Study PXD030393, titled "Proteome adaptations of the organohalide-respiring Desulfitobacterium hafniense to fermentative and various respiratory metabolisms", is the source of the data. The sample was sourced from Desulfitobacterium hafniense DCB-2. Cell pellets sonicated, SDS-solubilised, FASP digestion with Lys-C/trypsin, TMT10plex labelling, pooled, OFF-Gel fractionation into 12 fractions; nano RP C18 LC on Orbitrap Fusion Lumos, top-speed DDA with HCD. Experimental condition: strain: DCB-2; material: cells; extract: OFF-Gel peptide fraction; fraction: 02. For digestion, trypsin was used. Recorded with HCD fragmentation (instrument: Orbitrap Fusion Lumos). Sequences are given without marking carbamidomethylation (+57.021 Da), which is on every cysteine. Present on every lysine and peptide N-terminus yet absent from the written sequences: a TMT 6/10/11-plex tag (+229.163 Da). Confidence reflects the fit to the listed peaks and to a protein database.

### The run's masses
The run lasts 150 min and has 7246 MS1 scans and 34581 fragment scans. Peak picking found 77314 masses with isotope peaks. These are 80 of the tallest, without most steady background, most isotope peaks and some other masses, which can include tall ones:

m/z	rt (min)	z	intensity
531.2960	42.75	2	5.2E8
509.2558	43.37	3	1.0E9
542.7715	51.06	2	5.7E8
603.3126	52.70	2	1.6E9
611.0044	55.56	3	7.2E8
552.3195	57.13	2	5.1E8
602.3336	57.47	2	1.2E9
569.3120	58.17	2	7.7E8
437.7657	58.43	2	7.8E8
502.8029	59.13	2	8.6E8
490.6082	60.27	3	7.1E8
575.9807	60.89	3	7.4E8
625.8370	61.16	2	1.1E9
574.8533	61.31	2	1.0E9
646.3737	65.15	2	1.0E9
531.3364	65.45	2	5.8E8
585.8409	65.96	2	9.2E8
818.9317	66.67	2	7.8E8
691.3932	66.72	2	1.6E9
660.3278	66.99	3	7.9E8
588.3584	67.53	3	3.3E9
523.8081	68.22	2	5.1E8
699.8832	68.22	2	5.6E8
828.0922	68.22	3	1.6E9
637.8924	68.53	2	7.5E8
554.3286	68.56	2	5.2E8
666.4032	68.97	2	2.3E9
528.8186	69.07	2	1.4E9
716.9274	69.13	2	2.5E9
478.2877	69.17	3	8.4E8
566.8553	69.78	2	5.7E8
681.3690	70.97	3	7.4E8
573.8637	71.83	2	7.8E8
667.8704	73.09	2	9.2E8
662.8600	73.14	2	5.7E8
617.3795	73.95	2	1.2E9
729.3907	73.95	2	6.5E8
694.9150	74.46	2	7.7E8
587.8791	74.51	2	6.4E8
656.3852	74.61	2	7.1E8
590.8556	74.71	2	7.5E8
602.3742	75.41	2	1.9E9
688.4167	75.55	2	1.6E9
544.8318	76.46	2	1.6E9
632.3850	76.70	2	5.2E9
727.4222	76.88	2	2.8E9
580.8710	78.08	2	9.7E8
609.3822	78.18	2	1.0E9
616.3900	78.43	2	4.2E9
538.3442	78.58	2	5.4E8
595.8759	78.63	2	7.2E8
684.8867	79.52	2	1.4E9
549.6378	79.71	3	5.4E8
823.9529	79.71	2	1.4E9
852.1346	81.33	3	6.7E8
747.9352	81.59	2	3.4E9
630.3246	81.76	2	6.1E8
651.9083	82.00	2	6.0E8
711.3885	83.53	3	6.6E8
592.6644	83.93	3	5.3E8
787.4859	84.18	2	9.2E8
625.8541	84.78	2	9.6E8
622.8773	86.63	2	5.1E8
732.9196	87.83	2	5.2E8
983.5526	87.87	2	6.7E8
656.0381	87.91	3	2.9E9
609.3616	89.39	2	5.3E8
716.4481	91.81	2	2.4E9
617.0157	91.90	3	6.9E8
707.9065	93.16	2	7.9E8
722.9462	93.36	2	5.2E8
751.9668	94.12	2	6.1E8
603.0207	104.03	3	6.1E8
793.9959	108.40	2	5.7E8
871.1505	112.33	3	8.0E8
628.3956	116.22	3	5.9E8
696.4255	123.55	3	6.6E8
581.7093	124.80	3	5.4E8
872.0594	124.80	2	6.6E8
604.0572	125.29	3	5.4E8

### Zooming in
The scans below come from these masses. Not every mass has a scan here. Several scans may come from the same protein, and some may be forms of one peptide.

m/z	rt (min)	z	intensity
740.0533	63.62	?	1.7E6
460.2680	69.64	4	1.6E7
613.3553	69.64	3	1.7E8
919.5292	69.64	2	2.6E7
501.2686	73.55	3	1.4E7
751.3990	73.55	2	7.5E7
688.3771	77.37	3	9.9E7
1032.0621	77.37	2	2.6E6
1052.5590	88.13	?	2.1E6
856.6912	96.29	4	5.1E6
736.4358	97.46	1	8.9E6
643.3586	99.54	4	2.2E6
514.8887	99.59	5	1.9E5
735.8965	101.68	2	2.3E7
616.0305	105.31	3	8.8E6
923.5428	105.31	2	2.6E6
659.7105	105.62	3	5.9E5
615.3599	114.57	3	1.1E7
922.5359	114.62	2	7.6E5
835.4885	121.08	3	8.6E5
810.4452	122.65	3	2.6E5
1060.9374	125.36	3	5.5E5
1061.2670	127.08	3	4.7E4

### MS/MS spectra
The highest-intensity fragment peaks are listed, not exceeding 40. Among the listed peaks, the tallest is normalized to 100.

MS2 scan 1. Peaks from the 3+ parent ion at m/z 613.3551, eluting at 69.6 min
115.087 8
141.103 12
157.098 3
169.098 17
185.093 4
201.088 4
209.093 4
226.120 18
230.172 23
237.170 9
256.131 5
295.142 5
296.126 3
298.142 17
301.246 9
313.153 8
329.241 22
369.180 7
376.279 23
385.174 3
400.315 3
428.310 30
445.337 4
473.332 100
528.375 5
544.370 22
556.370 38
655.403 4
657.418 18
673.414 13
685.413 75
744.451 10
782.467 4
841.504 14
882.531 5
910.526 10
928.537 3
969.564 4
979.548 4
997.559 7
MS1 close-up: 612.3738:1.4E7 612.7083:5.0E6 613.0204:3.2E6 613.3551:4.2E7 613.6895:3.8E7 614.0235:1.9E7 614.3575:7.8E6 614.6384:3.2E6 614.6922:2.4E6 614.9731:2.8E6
Peptide matches:
* VVQEPQSPAEAPK (confident, 99%)
Ion assignments: 473.332 [y2] | 685.413 [b4] | 556.370 [b3] | 428.310 [b2] | 376.279 [y1] | 230.172 [tag ion] | 544.370 [y3] | 329.241 [b1] | 226.120 [PQ internal] | 657.418 [a4] | 298.142 [PAE internal] | 169.098 [PA internal] | 841.504 [y6] | 673.414 [y4] | 141.103 [PA-28 internal] | 744.451 [y5] | 910.526 [b6] | 237.170 [y2^2] | 301.246 [a1] | 313.153 [PQS internal] | 369.180 [PAEA internal] | 997.559 [b7] | 295.142 [PQS-18 internal] | 256.131 [SPA internal] | 528.375 [a3] | 882.531 [a6] | 655.403 [y4-18] | 185.093 [SP internal] | 201.088 [AE internal] | 782.467 [b5] | 979.548 [b7-18] | 969.564 [a7] | 928.537 [y7] | 385.174 [SPAE internal] | 157.098 [SP-28 internal] | 400.315 [a2]

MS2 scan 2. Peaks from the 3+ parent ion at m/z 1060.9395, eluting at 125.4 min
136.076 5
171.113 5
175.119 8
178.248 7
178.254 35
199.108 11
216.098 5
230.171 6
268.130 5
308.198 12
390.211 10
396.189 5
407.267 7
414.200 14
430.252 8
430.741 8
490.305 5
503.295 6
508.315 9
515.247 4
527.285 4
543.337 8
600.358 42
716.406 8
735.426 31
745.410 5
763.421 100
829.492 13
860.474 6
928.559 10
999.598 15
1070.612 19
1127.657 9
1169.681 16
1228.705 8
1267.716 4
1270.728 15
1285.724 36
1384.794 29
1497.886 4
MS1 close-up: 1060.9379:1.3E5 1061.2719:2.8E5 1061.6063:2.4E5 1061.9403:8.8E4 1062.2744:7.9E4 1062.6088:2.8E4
Peptide matches:
* AELGYPPLVTPTSQIVGTQAVLNVLSGAR (confident, 99%)
Ion assignments: 763.421 [b5] | 600.358 [b4] | 1285.724 [y13] | 735.426 [a5] | 1384.794 [y14] | 1070.612 [b8] | 1169.681 [b9] | 999.598 [y10] | 1270.728 [b10] | 414.200 [PTSQ internal] | 829.492 [y8] | 308.198 [PPL internal] | 199.108 [TP internal] | 390.211 [y4] | 928.559 [y9] | 1127.657 [y11] | 508.315 [PPLVT internal] | 1228.705 [y12] | 543.337 [b3] | 430.252 [b2] | 175.119 [y1] | 716.406 [y7] | 407.267 [PPLV internal] | 230.171 [tag ion] | 503.295 [y5] | 860.474 [b6] | 216.098 [SQ internal] | 136.076 [imm(Y)] | 171.113 [LG internal] | 745.410 [b5-18] | 527.285 [PTSQI internal] | 1267.716 [y13-18] | 1497.886 [y15]

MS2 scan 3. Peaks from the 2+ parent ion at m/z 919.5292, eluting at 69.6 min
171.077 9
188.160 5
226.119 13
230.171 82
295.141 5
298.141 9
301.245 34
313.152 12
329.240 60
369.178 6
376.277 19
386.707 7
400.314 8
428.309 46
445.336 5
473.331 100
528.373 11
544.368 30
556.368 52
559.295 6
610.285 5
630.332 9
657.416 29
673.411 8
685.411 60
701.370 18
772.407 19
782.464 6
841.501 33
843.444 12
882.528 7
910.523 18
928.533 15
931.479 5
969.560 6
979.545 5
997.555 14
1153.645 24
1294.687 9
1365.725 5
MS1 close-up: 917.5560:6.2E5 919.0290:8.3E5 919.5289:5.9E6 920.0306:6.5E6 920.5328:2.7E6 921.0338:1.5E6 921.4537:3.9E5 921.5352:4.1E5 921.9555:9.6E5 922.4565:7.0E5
The same neutral mass as scan 1, at another charge and at about the same time. Shared peaks include that scan's b6, b7, y1, y2, y3, y4, y6 and y7.
Peptide matches:
* VVQEPQSPAEAPK (confident, 99%)
Ion assignments: 473.331 [y2] | 230.171 [tag ion] | 685.411 [b4] | 329.240 [b1] | 556.368 [b3] | 428.309 [b2] | 301.245 [a1] | 841.501 [y6] | 544.368 [y3] | 657.416 [a4] | 1153.645 [y9] | 376.277 [y1] | 910.523 [b6] | 928.533 [y7] | 997.555 [b7] | 226.119 [PQ internal] | 313.152 [PQS internal] | 528.373 [a3] | 1294.687 [b10] | 298.141 [PAE internal] | 673.411 [y4] | 400.314 [a2] | 882.528 [a6] | 369.178 [PAEA internal] | 969.560 [a7] | 782.464 [b5] | 1365.725 [b11] | 979.545 [b7-18] | 610.285 [PQSPAE internal] | 295.141 [PQS-18 internal]

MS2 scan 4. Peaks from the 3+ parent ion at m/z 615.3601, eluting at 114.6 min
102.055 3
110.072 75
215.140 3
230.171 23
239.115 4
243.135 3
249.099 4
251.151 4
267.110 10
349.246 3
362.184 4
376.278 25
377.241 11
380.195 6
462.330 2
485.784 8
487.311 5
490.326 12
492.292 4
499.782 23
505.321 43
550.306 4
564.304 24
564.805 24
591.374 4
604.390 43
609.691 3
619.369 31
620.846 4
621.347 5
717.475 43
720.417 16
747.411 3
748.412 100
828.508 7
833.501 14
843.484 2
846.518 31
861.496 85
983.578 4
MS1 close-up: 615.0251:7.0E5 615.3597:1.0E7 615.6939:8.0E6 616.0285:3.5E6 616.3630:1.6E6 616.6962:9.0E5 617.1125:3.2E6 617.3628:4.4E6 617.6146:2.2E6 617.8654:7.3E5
Peptide matches:
* FLEELHELVEK (confident, 99%)
Ion assignments: 748.412 [b4] | 861.496 [b5] | 110.072 [imm(H)] | 505.321 [y2] | 717.475 [y4] | 604.390 [y3] | 619.369 [b3] | 846.518 [y5] | 376.278 [y1] | 564.805 [b7^2 isotope] | 564.304 [b7^2] | 230.171 [tag ion] | 499.782 [b6^2] | 720.417 [a4] | 833.501 [a5] | 490.326 [b2] | 377.241 [b1] | 267.110 [HE internal] | 828.508 [y5-18] | 380.195 [ELH internal] | 621.347 [b8^2 isotope] | 487.311 [y2-18] | 251.151 [LH internal] | 249.099 [HE-18 internal] | 239.115 [HE-28 internal] | 362.184 [ELH-18 internal] | 983.578 [y6] | 591.374 [a3] | 620.846 [b8^2] | 492.292 [y6^2] | 215.140 [LE-28 internal] | 349.246 [a1] | 609.691 [prec-17^3] | 243.135 [LE internal] | 102.055 [imm(E)] | 462.330 [a2] | 843.484 [b5-18]

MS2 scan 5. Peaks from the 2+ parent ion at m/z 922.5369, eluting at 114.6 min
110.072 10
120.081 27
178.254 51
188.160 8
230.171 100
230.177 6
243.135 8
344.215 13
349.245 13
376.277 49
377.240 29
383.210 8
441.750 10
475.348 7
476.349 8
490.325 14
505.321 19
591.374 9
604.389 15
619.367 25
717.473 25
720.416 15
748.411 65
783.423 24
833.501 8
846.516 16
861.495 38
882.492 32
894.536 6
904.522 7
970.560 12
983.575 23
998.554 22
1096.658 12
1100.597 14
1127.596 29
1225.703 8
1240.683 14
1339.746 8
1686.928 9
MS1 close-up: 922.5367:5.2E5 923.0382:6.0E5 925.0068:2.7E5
Same neutral mass as scan 4, at another charge and at about the same time. The peaks in common include that scan's b4, b5, y1, y2, y3, y4, y5 and y6.
Peptide matches:
* FLEELHELVEK (confident, 99%)
Ion assignments: 230.171 [tag ion] | 748.411 [b4] | 376.277 [y1] | 861.495 [b5] | 1127.596 [b7] | 377.240 [b1] | 120.081 [imm(F)] | 619.367 [b3] | 717.473 [y4] | 983.575 [y6] | 998.554 [b6] | 505.321 [y2] | 846.516 [y5] | 604.389 [y3] | 720.416 [a4] | 490.325 [b2] | 1240.683 [b8] | 349.245 [a1] | 1096.658 [y7] | 970.560 [a6] | 110.072 [imm(H)] | 591.374 [a3] | 833.501 [a5] | 1339.746 [b9] | 1225.703 [y8] | 243.135 [LE internal]

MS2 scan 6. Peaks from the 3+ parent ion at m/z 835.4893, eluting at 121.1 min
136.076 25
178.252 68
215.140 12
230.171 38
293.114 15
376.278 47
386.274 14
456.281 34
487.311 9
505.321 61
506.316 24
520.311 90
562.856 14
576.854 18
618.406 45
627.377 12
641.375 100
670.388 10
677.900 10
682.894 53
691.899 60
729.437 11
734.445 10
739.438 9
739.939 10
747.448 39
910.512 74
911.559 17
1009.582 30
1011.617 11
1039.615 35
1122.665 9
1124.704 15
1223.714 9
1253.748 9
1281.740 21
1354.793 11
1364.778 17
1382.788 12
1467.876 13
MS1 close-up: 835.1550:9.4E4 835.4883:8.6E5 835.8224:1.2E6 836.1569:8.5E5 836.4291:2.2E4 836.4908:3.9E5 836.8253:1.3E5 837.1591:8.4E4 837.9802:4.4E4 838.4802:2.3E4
Peptide matches:
* RPVSIEQIETLVYEIEK (confident, 99%)
Ion assignments: 641.375 [b9^2] | 520.311 [b7^2] | 910.512 [y5] | 505.321 [y2] | 691.899 [b10^2] | 682.894 [b10-18^2] | 376.278 [y1] | 618.406 [y3] | 747.448 [y4] | 230.171 [tag ion] | 1039.615 [b7] | 456.281 [b6^2] | 1009.582 [y6] | 136.076 [imm(Y)] | 1281.740 [b9] | 576.854 [b8^2] | 1364.778 [b10-18] | 911.559 [b6] | 293.114 [YE internal] | 386.274 [b1] | 1382.788 [b10] | 215.140 [TL internal] | 1354.793 [a10] | 1011.617 [a7] | 729.437 [y4-18] | 739.939 [b11-18^2 isotope] | 1223.714 [y8] | 739.438 [b11-18^2] | 1122.665 [y7] | 487.311 [y2-18] | 1253.748 [a9]

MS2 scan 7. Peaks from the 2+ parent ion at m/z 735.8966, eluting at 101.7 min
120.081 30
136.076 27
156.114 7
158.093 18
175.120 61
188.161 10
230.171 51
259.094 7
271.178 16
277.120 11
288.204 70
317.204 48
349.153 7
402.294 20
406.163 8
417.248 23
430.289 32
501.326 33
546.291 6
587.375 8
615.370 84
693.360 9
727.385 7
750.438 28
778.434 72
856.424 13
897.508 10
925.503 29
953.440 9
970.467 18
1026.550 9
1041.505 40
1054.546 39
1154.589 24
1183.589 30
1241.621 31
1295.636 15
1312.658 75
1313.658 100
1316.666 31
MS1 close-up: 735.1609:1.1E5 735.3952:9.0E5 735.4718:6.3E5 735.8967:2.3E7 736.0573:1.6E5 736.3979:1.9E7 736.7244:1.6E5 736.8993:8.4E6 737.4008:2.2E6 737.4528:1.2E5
Peptide matches:
* SIANYFEELR (confident, 99%)
Ion assignments: 615.370 [b4] | 778.434 [b5] | 288.204 [y2] | 175.120 [y1] | 230.171 [tag ion] | 317.204 [b1] | 1041.505 [y8] | 1054.546 [b7] | 501.326 [b3] | 430.289 [b2] | 1183.589 [b8] | 120.081 [imm(F)] | 925.503 [b6] | 750.438 [a5] | 136.076 [imm(Y)] | 1154.589 [y9] | 417.248 [y3] | 402.294 [a2] | 158.093 [y1-17] | 970.467 [y7] | 271.178 [y2-17] | 856.424 [y6] | 277.120 [FE internal] | 897.508 [a6] | 1026.550 [a7] | 953.440 [y7-17] | 693.360 [y5] | 587.375 [a4] | 406.163 [FEE internal] | 349.153 [ANY internal] | 727.385 [prec-17^2] | 259.094 [EE internal] | 546.291 [y4]

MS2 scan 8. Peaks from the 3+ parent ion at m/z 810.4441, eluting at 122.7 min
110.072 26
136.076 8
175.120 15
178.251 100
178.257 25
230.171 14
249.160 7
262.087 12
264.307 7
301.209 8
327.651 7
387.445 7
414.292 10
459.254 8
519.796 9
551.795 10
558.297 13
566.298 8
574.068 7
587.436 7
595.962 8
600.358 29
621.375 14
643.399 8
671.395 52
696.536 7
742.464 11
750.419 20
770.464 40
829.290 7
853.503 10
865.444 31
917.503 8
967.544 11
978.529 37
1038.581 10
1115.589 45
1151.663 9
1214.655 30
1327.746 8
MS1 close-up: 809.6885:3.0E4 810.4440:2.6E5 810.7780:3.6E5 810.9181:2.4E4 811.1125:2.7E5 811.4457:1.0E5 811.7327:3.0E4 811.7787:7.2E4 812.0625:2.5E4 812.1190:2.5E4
Peptide matches:
* AIGEAVM(ox)NALVHLDEVAYIR (confident, 99%)
Ion assignments: 671.395 [b5] | 1115.589 [y9] | 770.464 [b6] | 978.529 [y8] | 865.444 [y7] | 1214.655 [y10] | 600.358 [b4] | 110.072 [imm(H)] | 750.419 [y6] | 175.120 [y1] | 621.375 [y5] | 230.171 [tag ion] | 558.297 [y9^2] | 262.087 [M(ox)N internal] | 742.464 [a6] | 967.544 [b8-64] | 414.292 [b2] | 853.503 [b7-64] | 1038.581 [b9-64] | 1151.663 [b10-64] | 1327.746 [y11] | 643.399 [a5] | 301.209 [b1] | 136.076 [imm(Y)] | 917.503 [b7]

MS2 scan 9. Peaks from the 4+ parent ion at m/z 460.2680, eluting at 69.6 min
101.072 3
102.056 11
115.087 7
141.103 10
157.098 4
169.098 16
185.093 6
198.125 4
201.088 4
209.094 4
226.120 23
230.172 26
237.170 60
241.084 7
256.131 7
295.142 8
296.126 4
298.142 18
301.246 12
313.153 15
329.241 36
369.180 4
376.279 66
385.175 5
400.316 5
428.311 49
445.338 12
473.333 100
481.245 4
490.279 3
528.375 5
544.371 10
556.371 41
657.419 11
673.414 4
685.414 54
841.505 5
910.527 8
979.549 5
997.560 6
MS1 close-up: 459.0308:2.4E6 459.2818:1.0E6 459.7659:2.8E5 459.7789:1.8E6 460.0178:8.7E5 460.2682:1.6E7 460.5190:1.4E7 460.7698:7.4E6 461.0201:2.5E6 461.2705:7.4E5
Same neutral mass as scan 1, in a different charge state and at about the same time. Recurring here: scan 1's b6, b7, y1, y2, y2^2, y3, y4 and y6.
Peptide matches:
* VVQEPQSPAEAPK (confident, 99%)
Ion assignments: 473.333 [y2] | 376.279 [y1] | 237.170 [y2^2] | 685.414 [b4] | 428.311 [b2] | 556.371 [b3] | 329.241 [b1] | 230.172 [tag ion] | 226.120 [PQ internal] | 298.142 [PAE internal] | 169.098 [PA internal] | 313.153 [PQS internal] | 301.246 [a1] | 657.419 [a4] | 102.056 [imm(E)] | 141.103 [PA-28 internal] | 544.371 [y3] | 295.142 [PQS-18 internal] | 910.527 [b6] | 256.131 [SPA internal] | 185.093 [SP internal] | 997.560 [b7] | 528.375 [a3] | 979.549 [b7-18] | 385.175 [SPAE internal] | 400.316 [a2] | 841.505 [y6] | 673.414 [y4] | 198.125 [PQ-28 internal] | 157.098 [SP-28 internal] | 369.180 [PAEA internal] | 201.088 [AE internal] | 481.245 [PQSPA internal] | 101.072 [imm(Q)]

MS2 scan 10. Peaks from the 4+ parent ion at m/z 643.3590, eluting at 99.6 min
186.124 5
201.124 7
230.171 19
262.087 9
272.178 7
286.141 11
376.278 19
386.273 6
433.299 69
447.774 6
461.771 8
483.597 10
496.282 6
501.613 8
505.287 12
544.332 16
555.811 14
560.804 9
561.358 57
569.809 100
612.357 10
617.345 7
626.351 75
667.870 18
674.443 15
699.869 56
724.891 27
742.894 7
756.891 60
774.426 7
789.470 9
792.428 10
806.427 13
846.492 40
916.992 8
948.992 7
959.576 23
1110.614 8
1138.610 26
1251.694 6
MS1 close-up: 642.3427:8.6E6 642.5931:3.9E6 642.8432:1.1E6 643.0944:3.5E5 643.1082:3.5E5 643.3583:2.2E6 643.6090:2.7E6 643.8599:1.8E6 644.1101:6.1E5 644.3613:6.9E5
Peptide matches:
* RPEPNVSEIM(ox)NVIGDIQGK (confident, 99%)
Ion assignments: 569.809 [b8^2] | 626.351 [b9^2] | 433.299 [y2] | 756.891 [b11^2] | 561.358 [y3] | 699.869 [b10^2] | 846.492 [y6] | 1138.610 [b8] | 959.576 [y7] | 230.171 [tag ion] | 376.278 [y1] | 544.332 [y3-17] | 674.443 [y4] | 806.427 [b12^2] | 505.287 [b7^2] | 286.141 [IGD internal] | 560.804 [b8-18^2] | 262.087 [M(ox)N internal] | 789.470 [y5] | 461.771 [b6^2] | 1110.614 [a8] | 617.345 [b9-18^2] | 948.992 [b15^2] | 386.273 [b1] | 1251.694 [b9] | 496.282 [b7-18^2]

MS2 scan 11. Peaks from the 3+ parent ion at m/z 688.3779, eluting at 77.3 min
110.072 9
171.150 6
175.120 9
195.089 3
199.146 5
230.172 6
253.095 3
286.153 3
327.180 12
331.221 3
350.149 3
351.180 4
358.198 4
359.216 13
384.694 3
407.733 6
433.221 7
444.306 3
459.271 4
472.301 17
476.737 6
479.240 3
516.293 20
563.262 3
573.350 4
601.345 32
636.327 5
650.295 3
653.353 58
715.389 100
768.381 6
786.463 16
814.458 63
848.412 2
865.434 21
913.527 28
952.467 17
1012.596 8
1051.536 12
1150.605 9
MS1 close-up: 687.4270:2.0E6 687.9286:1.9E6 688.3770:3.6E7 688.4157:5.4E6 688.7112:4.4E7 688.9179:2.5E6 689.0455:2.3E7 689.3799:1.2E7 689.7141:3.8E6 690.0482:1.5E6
Peptide matches:
* ELENVVVVSPDHGGVQR (confident, 99%)
Ion assignments: 715.389 [b4] | 814.458 [b5] | 653.353 [y6] | 601.345 [b3] | 913.527 [b6] | 865.434 [y8] | 516.293 [y5] | 472.301 [b2] | 952.467 [y9] | 786.463 [a5] | 359.216 [b1] | 1051.536 [y10] | 327.180 [y6^2] | 110.072 [imm(H)] | 1150.605 [y11] | 175.120 [y1] | 1012.596 [b7] | 433.221 [y8^2] | 171.150 [VV-28 internal] | 230.172 [tag ion] | 768.381 [y7] | 476.737 [y9^2] | 199.146 [VV internal] | 636.327 [y6-17] | 459.271 [y4] | 351.180 [HGGV internal] | 573.350 [a3] | 350.149 [PDH internal] | 195.089 [HG internal] | 331.221 [a1] | 563.262 [PDHGGV internal] | 444.306 [a2] | 286.153 [y2-17] | 384.694 [y7^2] | 253.095 [DH internal] | 848.412 [y8-17]

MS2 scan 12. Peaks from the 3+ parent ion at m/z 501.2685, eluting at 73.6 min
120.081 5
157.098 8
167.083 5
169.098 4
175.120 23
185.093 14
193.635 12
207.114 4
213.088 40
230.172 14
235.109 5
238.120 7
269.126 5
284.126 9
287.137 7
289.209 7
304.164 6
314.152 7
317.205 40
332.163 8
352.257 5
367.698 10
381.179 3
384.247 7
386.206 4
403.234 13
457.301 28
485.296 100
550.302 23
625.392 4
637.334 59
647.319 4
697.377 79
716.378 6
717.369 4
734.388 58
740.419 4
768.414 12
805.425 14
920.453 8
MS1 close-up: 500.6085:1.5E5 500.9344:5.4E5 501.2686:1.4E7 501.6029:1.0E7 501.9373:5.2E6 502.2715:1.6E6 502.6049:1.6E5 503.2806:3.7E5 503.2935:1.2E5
Peptide matches:
* SPAPDAPSFVER (confident, 99%)
Ion assignments: 485.296 [b3] | 697.377 [b5] | 637.334 [y5] | 734.388 [y6] | 213.088 [PD internal] | 317.205 [b1] | 457.301 [a3] | 550.302 [y4] | 175.120 [y1] | 185.093 [PS internal] | 805.425 [y7] | 230.172 [tag ion] | 403.234 [y3] | 768.414 [b6] | 367.698 [y6^2] | 284.126 [APD internal] | 920.453 [y8] | 332.163 [PSF internal] | 157.098 [PS-28 internal] | 314.152 [PSF-18 internal] | 289.209 [a1] | 287.137 [y2-17] | 716.378 [y6-18] | 304.164 [y2] | 120.081 [imm(F)] | 235.109 [SF internal] | 167.083 [PS-18 internal] | 207.114 [SF-28 internal] | 740.419 [a6] | 386.206 [y3-17] | 169.098 [PA internal] | 381.179 [PAPD internal]

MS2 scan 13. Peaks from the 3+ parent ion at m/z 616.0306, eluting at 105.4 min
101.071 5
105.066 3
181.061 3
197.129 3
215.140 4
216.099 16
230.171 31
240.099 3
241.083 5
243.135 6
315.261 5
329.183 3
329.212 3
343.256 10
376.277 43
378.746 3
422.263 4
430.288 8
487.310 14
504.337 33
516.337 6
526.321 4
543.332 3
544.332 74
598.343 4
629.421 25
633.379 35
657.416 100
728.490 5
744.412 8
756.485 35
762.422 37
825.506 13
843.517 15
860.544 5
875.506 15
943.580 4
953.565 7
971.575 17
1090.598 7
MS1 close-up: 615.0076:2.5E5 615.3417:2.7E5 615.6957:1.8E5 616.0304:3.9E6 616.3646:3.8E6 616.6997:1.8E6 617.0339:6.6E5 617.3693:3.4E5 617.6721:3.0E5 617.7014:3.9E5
Peptide matches:
* ISNLVSQLEEQK (confident, 99%)
Ion assignments: 657.416 [b4] | 544.332 [b3] | 376.277 [y1] | 762.422 [y4] | 633.379 [y3] | 756.485 [b5] | 504.337 [y2] | 230.171 [tag ion] | 629.421 [a4] | 971.575 [b7] | 216.099 [SQ internal] | 875.506 [y5] | 843.517 [b6] | 487.310 [y2-17] | 825.506 [b6-18] | 343.256 [b1] | 430.288 [b2] | 744.412 [y4-18] | 953.565 [b7-18] | 1090.598 [y7] | 516.337 [a3] | 243.135 [LE internal] | 728.490 [a5] | 101.071 [imm(Q)] | 315.261 [a1] | 943.580 [a7] | 526.321 [b3-18] | 215.140 [LE-28 internal] | 329.183 [SQL internal]

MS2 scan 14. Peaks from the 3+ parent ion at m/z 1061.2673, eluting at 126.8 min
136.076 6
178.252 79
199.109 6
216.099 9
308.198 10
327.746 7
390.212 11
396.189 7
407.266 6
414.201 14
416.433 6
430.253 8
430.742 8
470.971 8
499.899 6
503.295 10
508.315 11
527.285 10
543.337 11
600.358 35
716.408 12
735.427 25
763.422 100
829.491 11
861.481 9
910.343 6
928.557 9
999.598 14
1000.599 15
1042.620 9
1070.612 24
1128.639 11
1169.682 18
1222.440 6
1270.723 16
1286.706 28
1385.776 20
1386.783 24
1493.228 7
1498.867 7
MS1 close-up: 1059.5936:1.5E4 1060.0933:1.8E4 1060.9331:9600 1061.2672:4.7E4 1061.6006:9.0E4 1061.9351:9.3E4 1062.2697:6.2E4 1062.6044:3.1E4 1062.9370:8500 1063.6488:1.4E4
Relative to scan 2, the neutral mass is about 0.98 Da heavier. Shared peaks include scan 2's b9, b10, y4, y5, y7, y8, y9 and y10. Moved by the same mass: scan 2's y11 to 1128.639, y13 to 1286.706, y14 to 1385.776, y15 to 1498.867.
Peptide matches:
* AELGYPPLVTPTSQIVGTQ(deam)AVLNVLSGAR (confident, 98%)
Ion assignments: 763.422 [b5] | 600.358 [b4] | 1286.706 [y13] | 735.427 [a5] | 1386.783 [y14 isotope] | 1070.612 [b8] | 1385.776 [y14] | 1169.682 [b9] | 1270.723 [b10] | 1000.599 [y10 isotope] | 999.598 [y10] | 414.201 [PTSQ internal] | 716.408 [y7] | 829.491 [y8] | 390.212 [y4] | 1128.639 [y11] | 508.315 [PPLVT internal] | 543.337 [b3] | 308.198 [PPL internal] | 503.295 [y5] | 527.285 [PTSQI internal] | 216.099 [SQ internal] | 1042.620 [a8] | 928.557 [y9] | 430.253 [b2] | 1498.867 [y15] | 199.109 [TP internal] | 136.076 [imm(Y)] | 407.266 [PPLV internal]

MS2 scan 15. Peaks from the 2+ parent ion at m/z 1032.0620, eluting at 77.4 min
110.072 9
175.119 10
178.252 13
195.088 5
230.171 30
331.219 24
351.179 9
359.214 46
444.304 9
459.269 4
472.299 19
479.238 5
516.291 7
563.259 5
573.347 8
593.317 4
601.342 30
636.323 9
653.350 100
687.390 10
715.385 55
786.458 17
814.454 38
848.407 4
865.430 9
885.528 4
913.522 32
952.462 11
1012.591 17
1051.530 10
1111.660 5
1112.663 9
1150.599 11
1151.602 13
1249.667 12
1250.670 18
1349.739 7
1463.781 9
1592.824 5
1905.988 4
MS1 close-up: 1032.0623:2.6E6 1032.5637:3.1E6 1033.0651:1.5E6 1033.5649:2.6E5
Same neutral mass as scan 11, in a different charge state and at about the same time. Shared peaks include that scan's y1, y4, y5, y6, y8, y9, y10 and y11.
Peptide matches:
* ELENVVVVSPDHGGVQR (confident, 99%)
Ion assignments: 653.350 [y6] | 715.385 [b4] | 359.214 [b1] | 814.454 [b5] | 913.522 [b6] | 230.171 [tag ion] | 601.342 [b3] | 331.219 [a1] | 472.299 [b2] | 1250.670 [y12 isotope] | 786.458 [a5] | 1012.591 [b7] | 1151.602 [y11 isotope] | 1249.667 [y12] | 1150.599 [y11] | 952.462 [y9] | 175.119 [y1] | 1051.530 [y10] | 687.390 [a4] | 636.323 [y6-17] | 444.304 [a2] | 865.430 [y8] | 110.072 [imm(H)] | 351.179 [HGGV internal] | 573.347 [a3] | 516.291 [y5] | 1111.660 [b8] | 195.088 [HG internal] | 563.259 [PDHGGV internal] | 848.407 [y8-17] | 459.269 [y4] | 885.528 [a6]

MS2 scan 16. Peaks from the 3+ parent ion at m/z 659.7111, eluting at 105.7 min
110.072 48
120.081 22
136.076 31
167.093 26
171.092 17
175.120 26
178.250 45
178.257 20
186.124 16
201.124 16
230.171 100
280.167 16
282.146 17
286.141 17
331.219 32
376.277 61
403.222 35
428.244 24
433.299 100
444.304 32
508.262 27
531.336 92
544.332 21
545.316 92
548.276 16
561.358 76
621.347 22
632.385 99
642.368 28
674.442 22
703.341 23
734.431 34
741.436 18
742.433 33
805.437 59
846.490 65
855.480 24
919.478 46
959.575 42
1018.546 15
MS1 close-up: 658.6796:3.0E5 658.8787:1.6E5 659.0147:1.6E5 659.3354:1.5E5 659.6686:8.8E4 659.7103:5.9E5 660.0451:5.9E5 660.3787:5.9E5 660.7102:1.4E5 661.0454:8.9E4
Against scan 10, the neutral mass is about 593.30 Da lighter. The peaks in common include that scan's y1, y2, y3, y4, y6 and y7. Moved by the same mass: scan 10's b8 to 545.316 (b3 here).
Peptide matches:
* VSEIM(ox)NVIGDIQGK (confident, 99%)
Ion assignments: 433.299 [y2] | 230.171 [tag ion] | 545.316 [b3] | 561.358 [y3] | 846.490 [y6] | 376.277 [y1] | 805.437 [b5] | 919.478 [b6] | 959.575 [y7] | 855.480 [b6-64] | 674.442 [y4] | 544.332 [y3-17] | 741.436 [b5-64] | 286.141 [IGD internal] | 1018.546 [b7]

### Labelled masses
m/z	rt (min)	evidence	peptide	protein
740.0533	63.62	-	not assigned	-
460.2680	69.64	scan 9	VVQEPQSPAEAPK	Acetyl-CoA carboxylase, biotin carboxyl carrier protein (B8FQ65)
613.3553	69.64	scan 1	VVQEPQSPAEAPK	Acetyl-CoA carboxylase, biotin carboxyl carrier protein (B8FQ65)
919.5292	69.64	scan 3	VVQEPQSPAEAPK	Acetyl-CoA carboxylase, biotin carboxyl carrier protein (B8FQ65)
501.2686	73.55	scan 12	SPAPDAPSFVER	Acetyl-CoA carboxylase, biotin carboxyl carrier protein (B8FQ65)
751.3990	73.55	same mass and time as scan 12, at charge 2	SPAPDAPSFVER	Acetyl-CoA carboxylase, biotin carboxyl carrier protein (B8FQ65)
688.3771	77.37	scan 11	ELENVVVVSPDHGGVQR	prs
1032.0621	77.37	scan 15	ELENVVVVSPDHGGVQR	prs
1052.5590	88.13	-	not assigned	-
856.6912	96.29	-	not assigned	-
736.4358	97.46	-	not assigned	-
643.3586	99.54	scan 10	RPEPNVSEIM(ox)NVIGDIQGK	prs
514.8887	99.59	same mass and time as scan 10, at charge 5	RPEPNVSEIM(ox)NVIGDIQGK	prs
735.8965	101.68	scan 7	SIANYFEELR	Acetyl-CoA carboxylase, biotin carboxyl carrier protein (B8FQ65)
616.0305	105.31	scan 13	ISNLVSQLEEQK	Acetyl-CoA carboxylase, biotin carboxyl carrier protein (B8FQ65)
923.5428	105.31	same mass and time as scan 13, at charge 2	ISNLVSQLEEQK	Acetyl-CoA carboxylase, biotin carboxyl carrier protein (B8FQ65)
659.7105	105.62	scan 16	VSEIM(ox)NVIGDIQGK	prs
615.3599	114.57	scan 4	FLEELHELVEK	nrdR
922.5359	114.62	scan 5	FLEELHELVEK	nrdR
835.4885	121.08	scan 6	RPVSIEQIETLVYEIEK	nrdR
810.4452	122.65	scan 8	AIGEAVM(ox)NALVHLDEVAYIR	nrdR
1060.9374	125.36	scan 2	AELGYPPLVTPTSQIVGTQAVLNVLSGAR	Acetyl-CoA carboxylase, biotin carboxyl carrier protein (B8FQ65)
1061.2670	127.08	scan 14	AELGYPPLVTPTSQIVGTQ(deam)AVLNVLSGAR	Acetyl-CoA carboxylase, biotin carboxyl carrier protein (B8FQ65)

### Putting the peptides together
- Scans 1, 2, 3, 7, 9, 12, 13 and 14: 5 peptides of Acetyl-CoA carboxylase, biotin carboxyl carrier protein (Dhaf_3508, B8FQ65). These scans cover residues 265-274, 301-312, 329-357, 530-542 and 559-570 of its 621 residues.
- Scans 4, 5, 6 and 8: 3 peptides of Transcriptional repressor NrdR (nrdR, B8G0R5). These scans cover residues 77-93, 107-126 and 140-150 of its 154 residues.
- Scans 10, 11, 15 and 16: 3 peptides of Ribose-phosphate pyrophosphokinase (prs, B8FY56). These scans cover residues 161-177 and 196-214 of its 313 residues.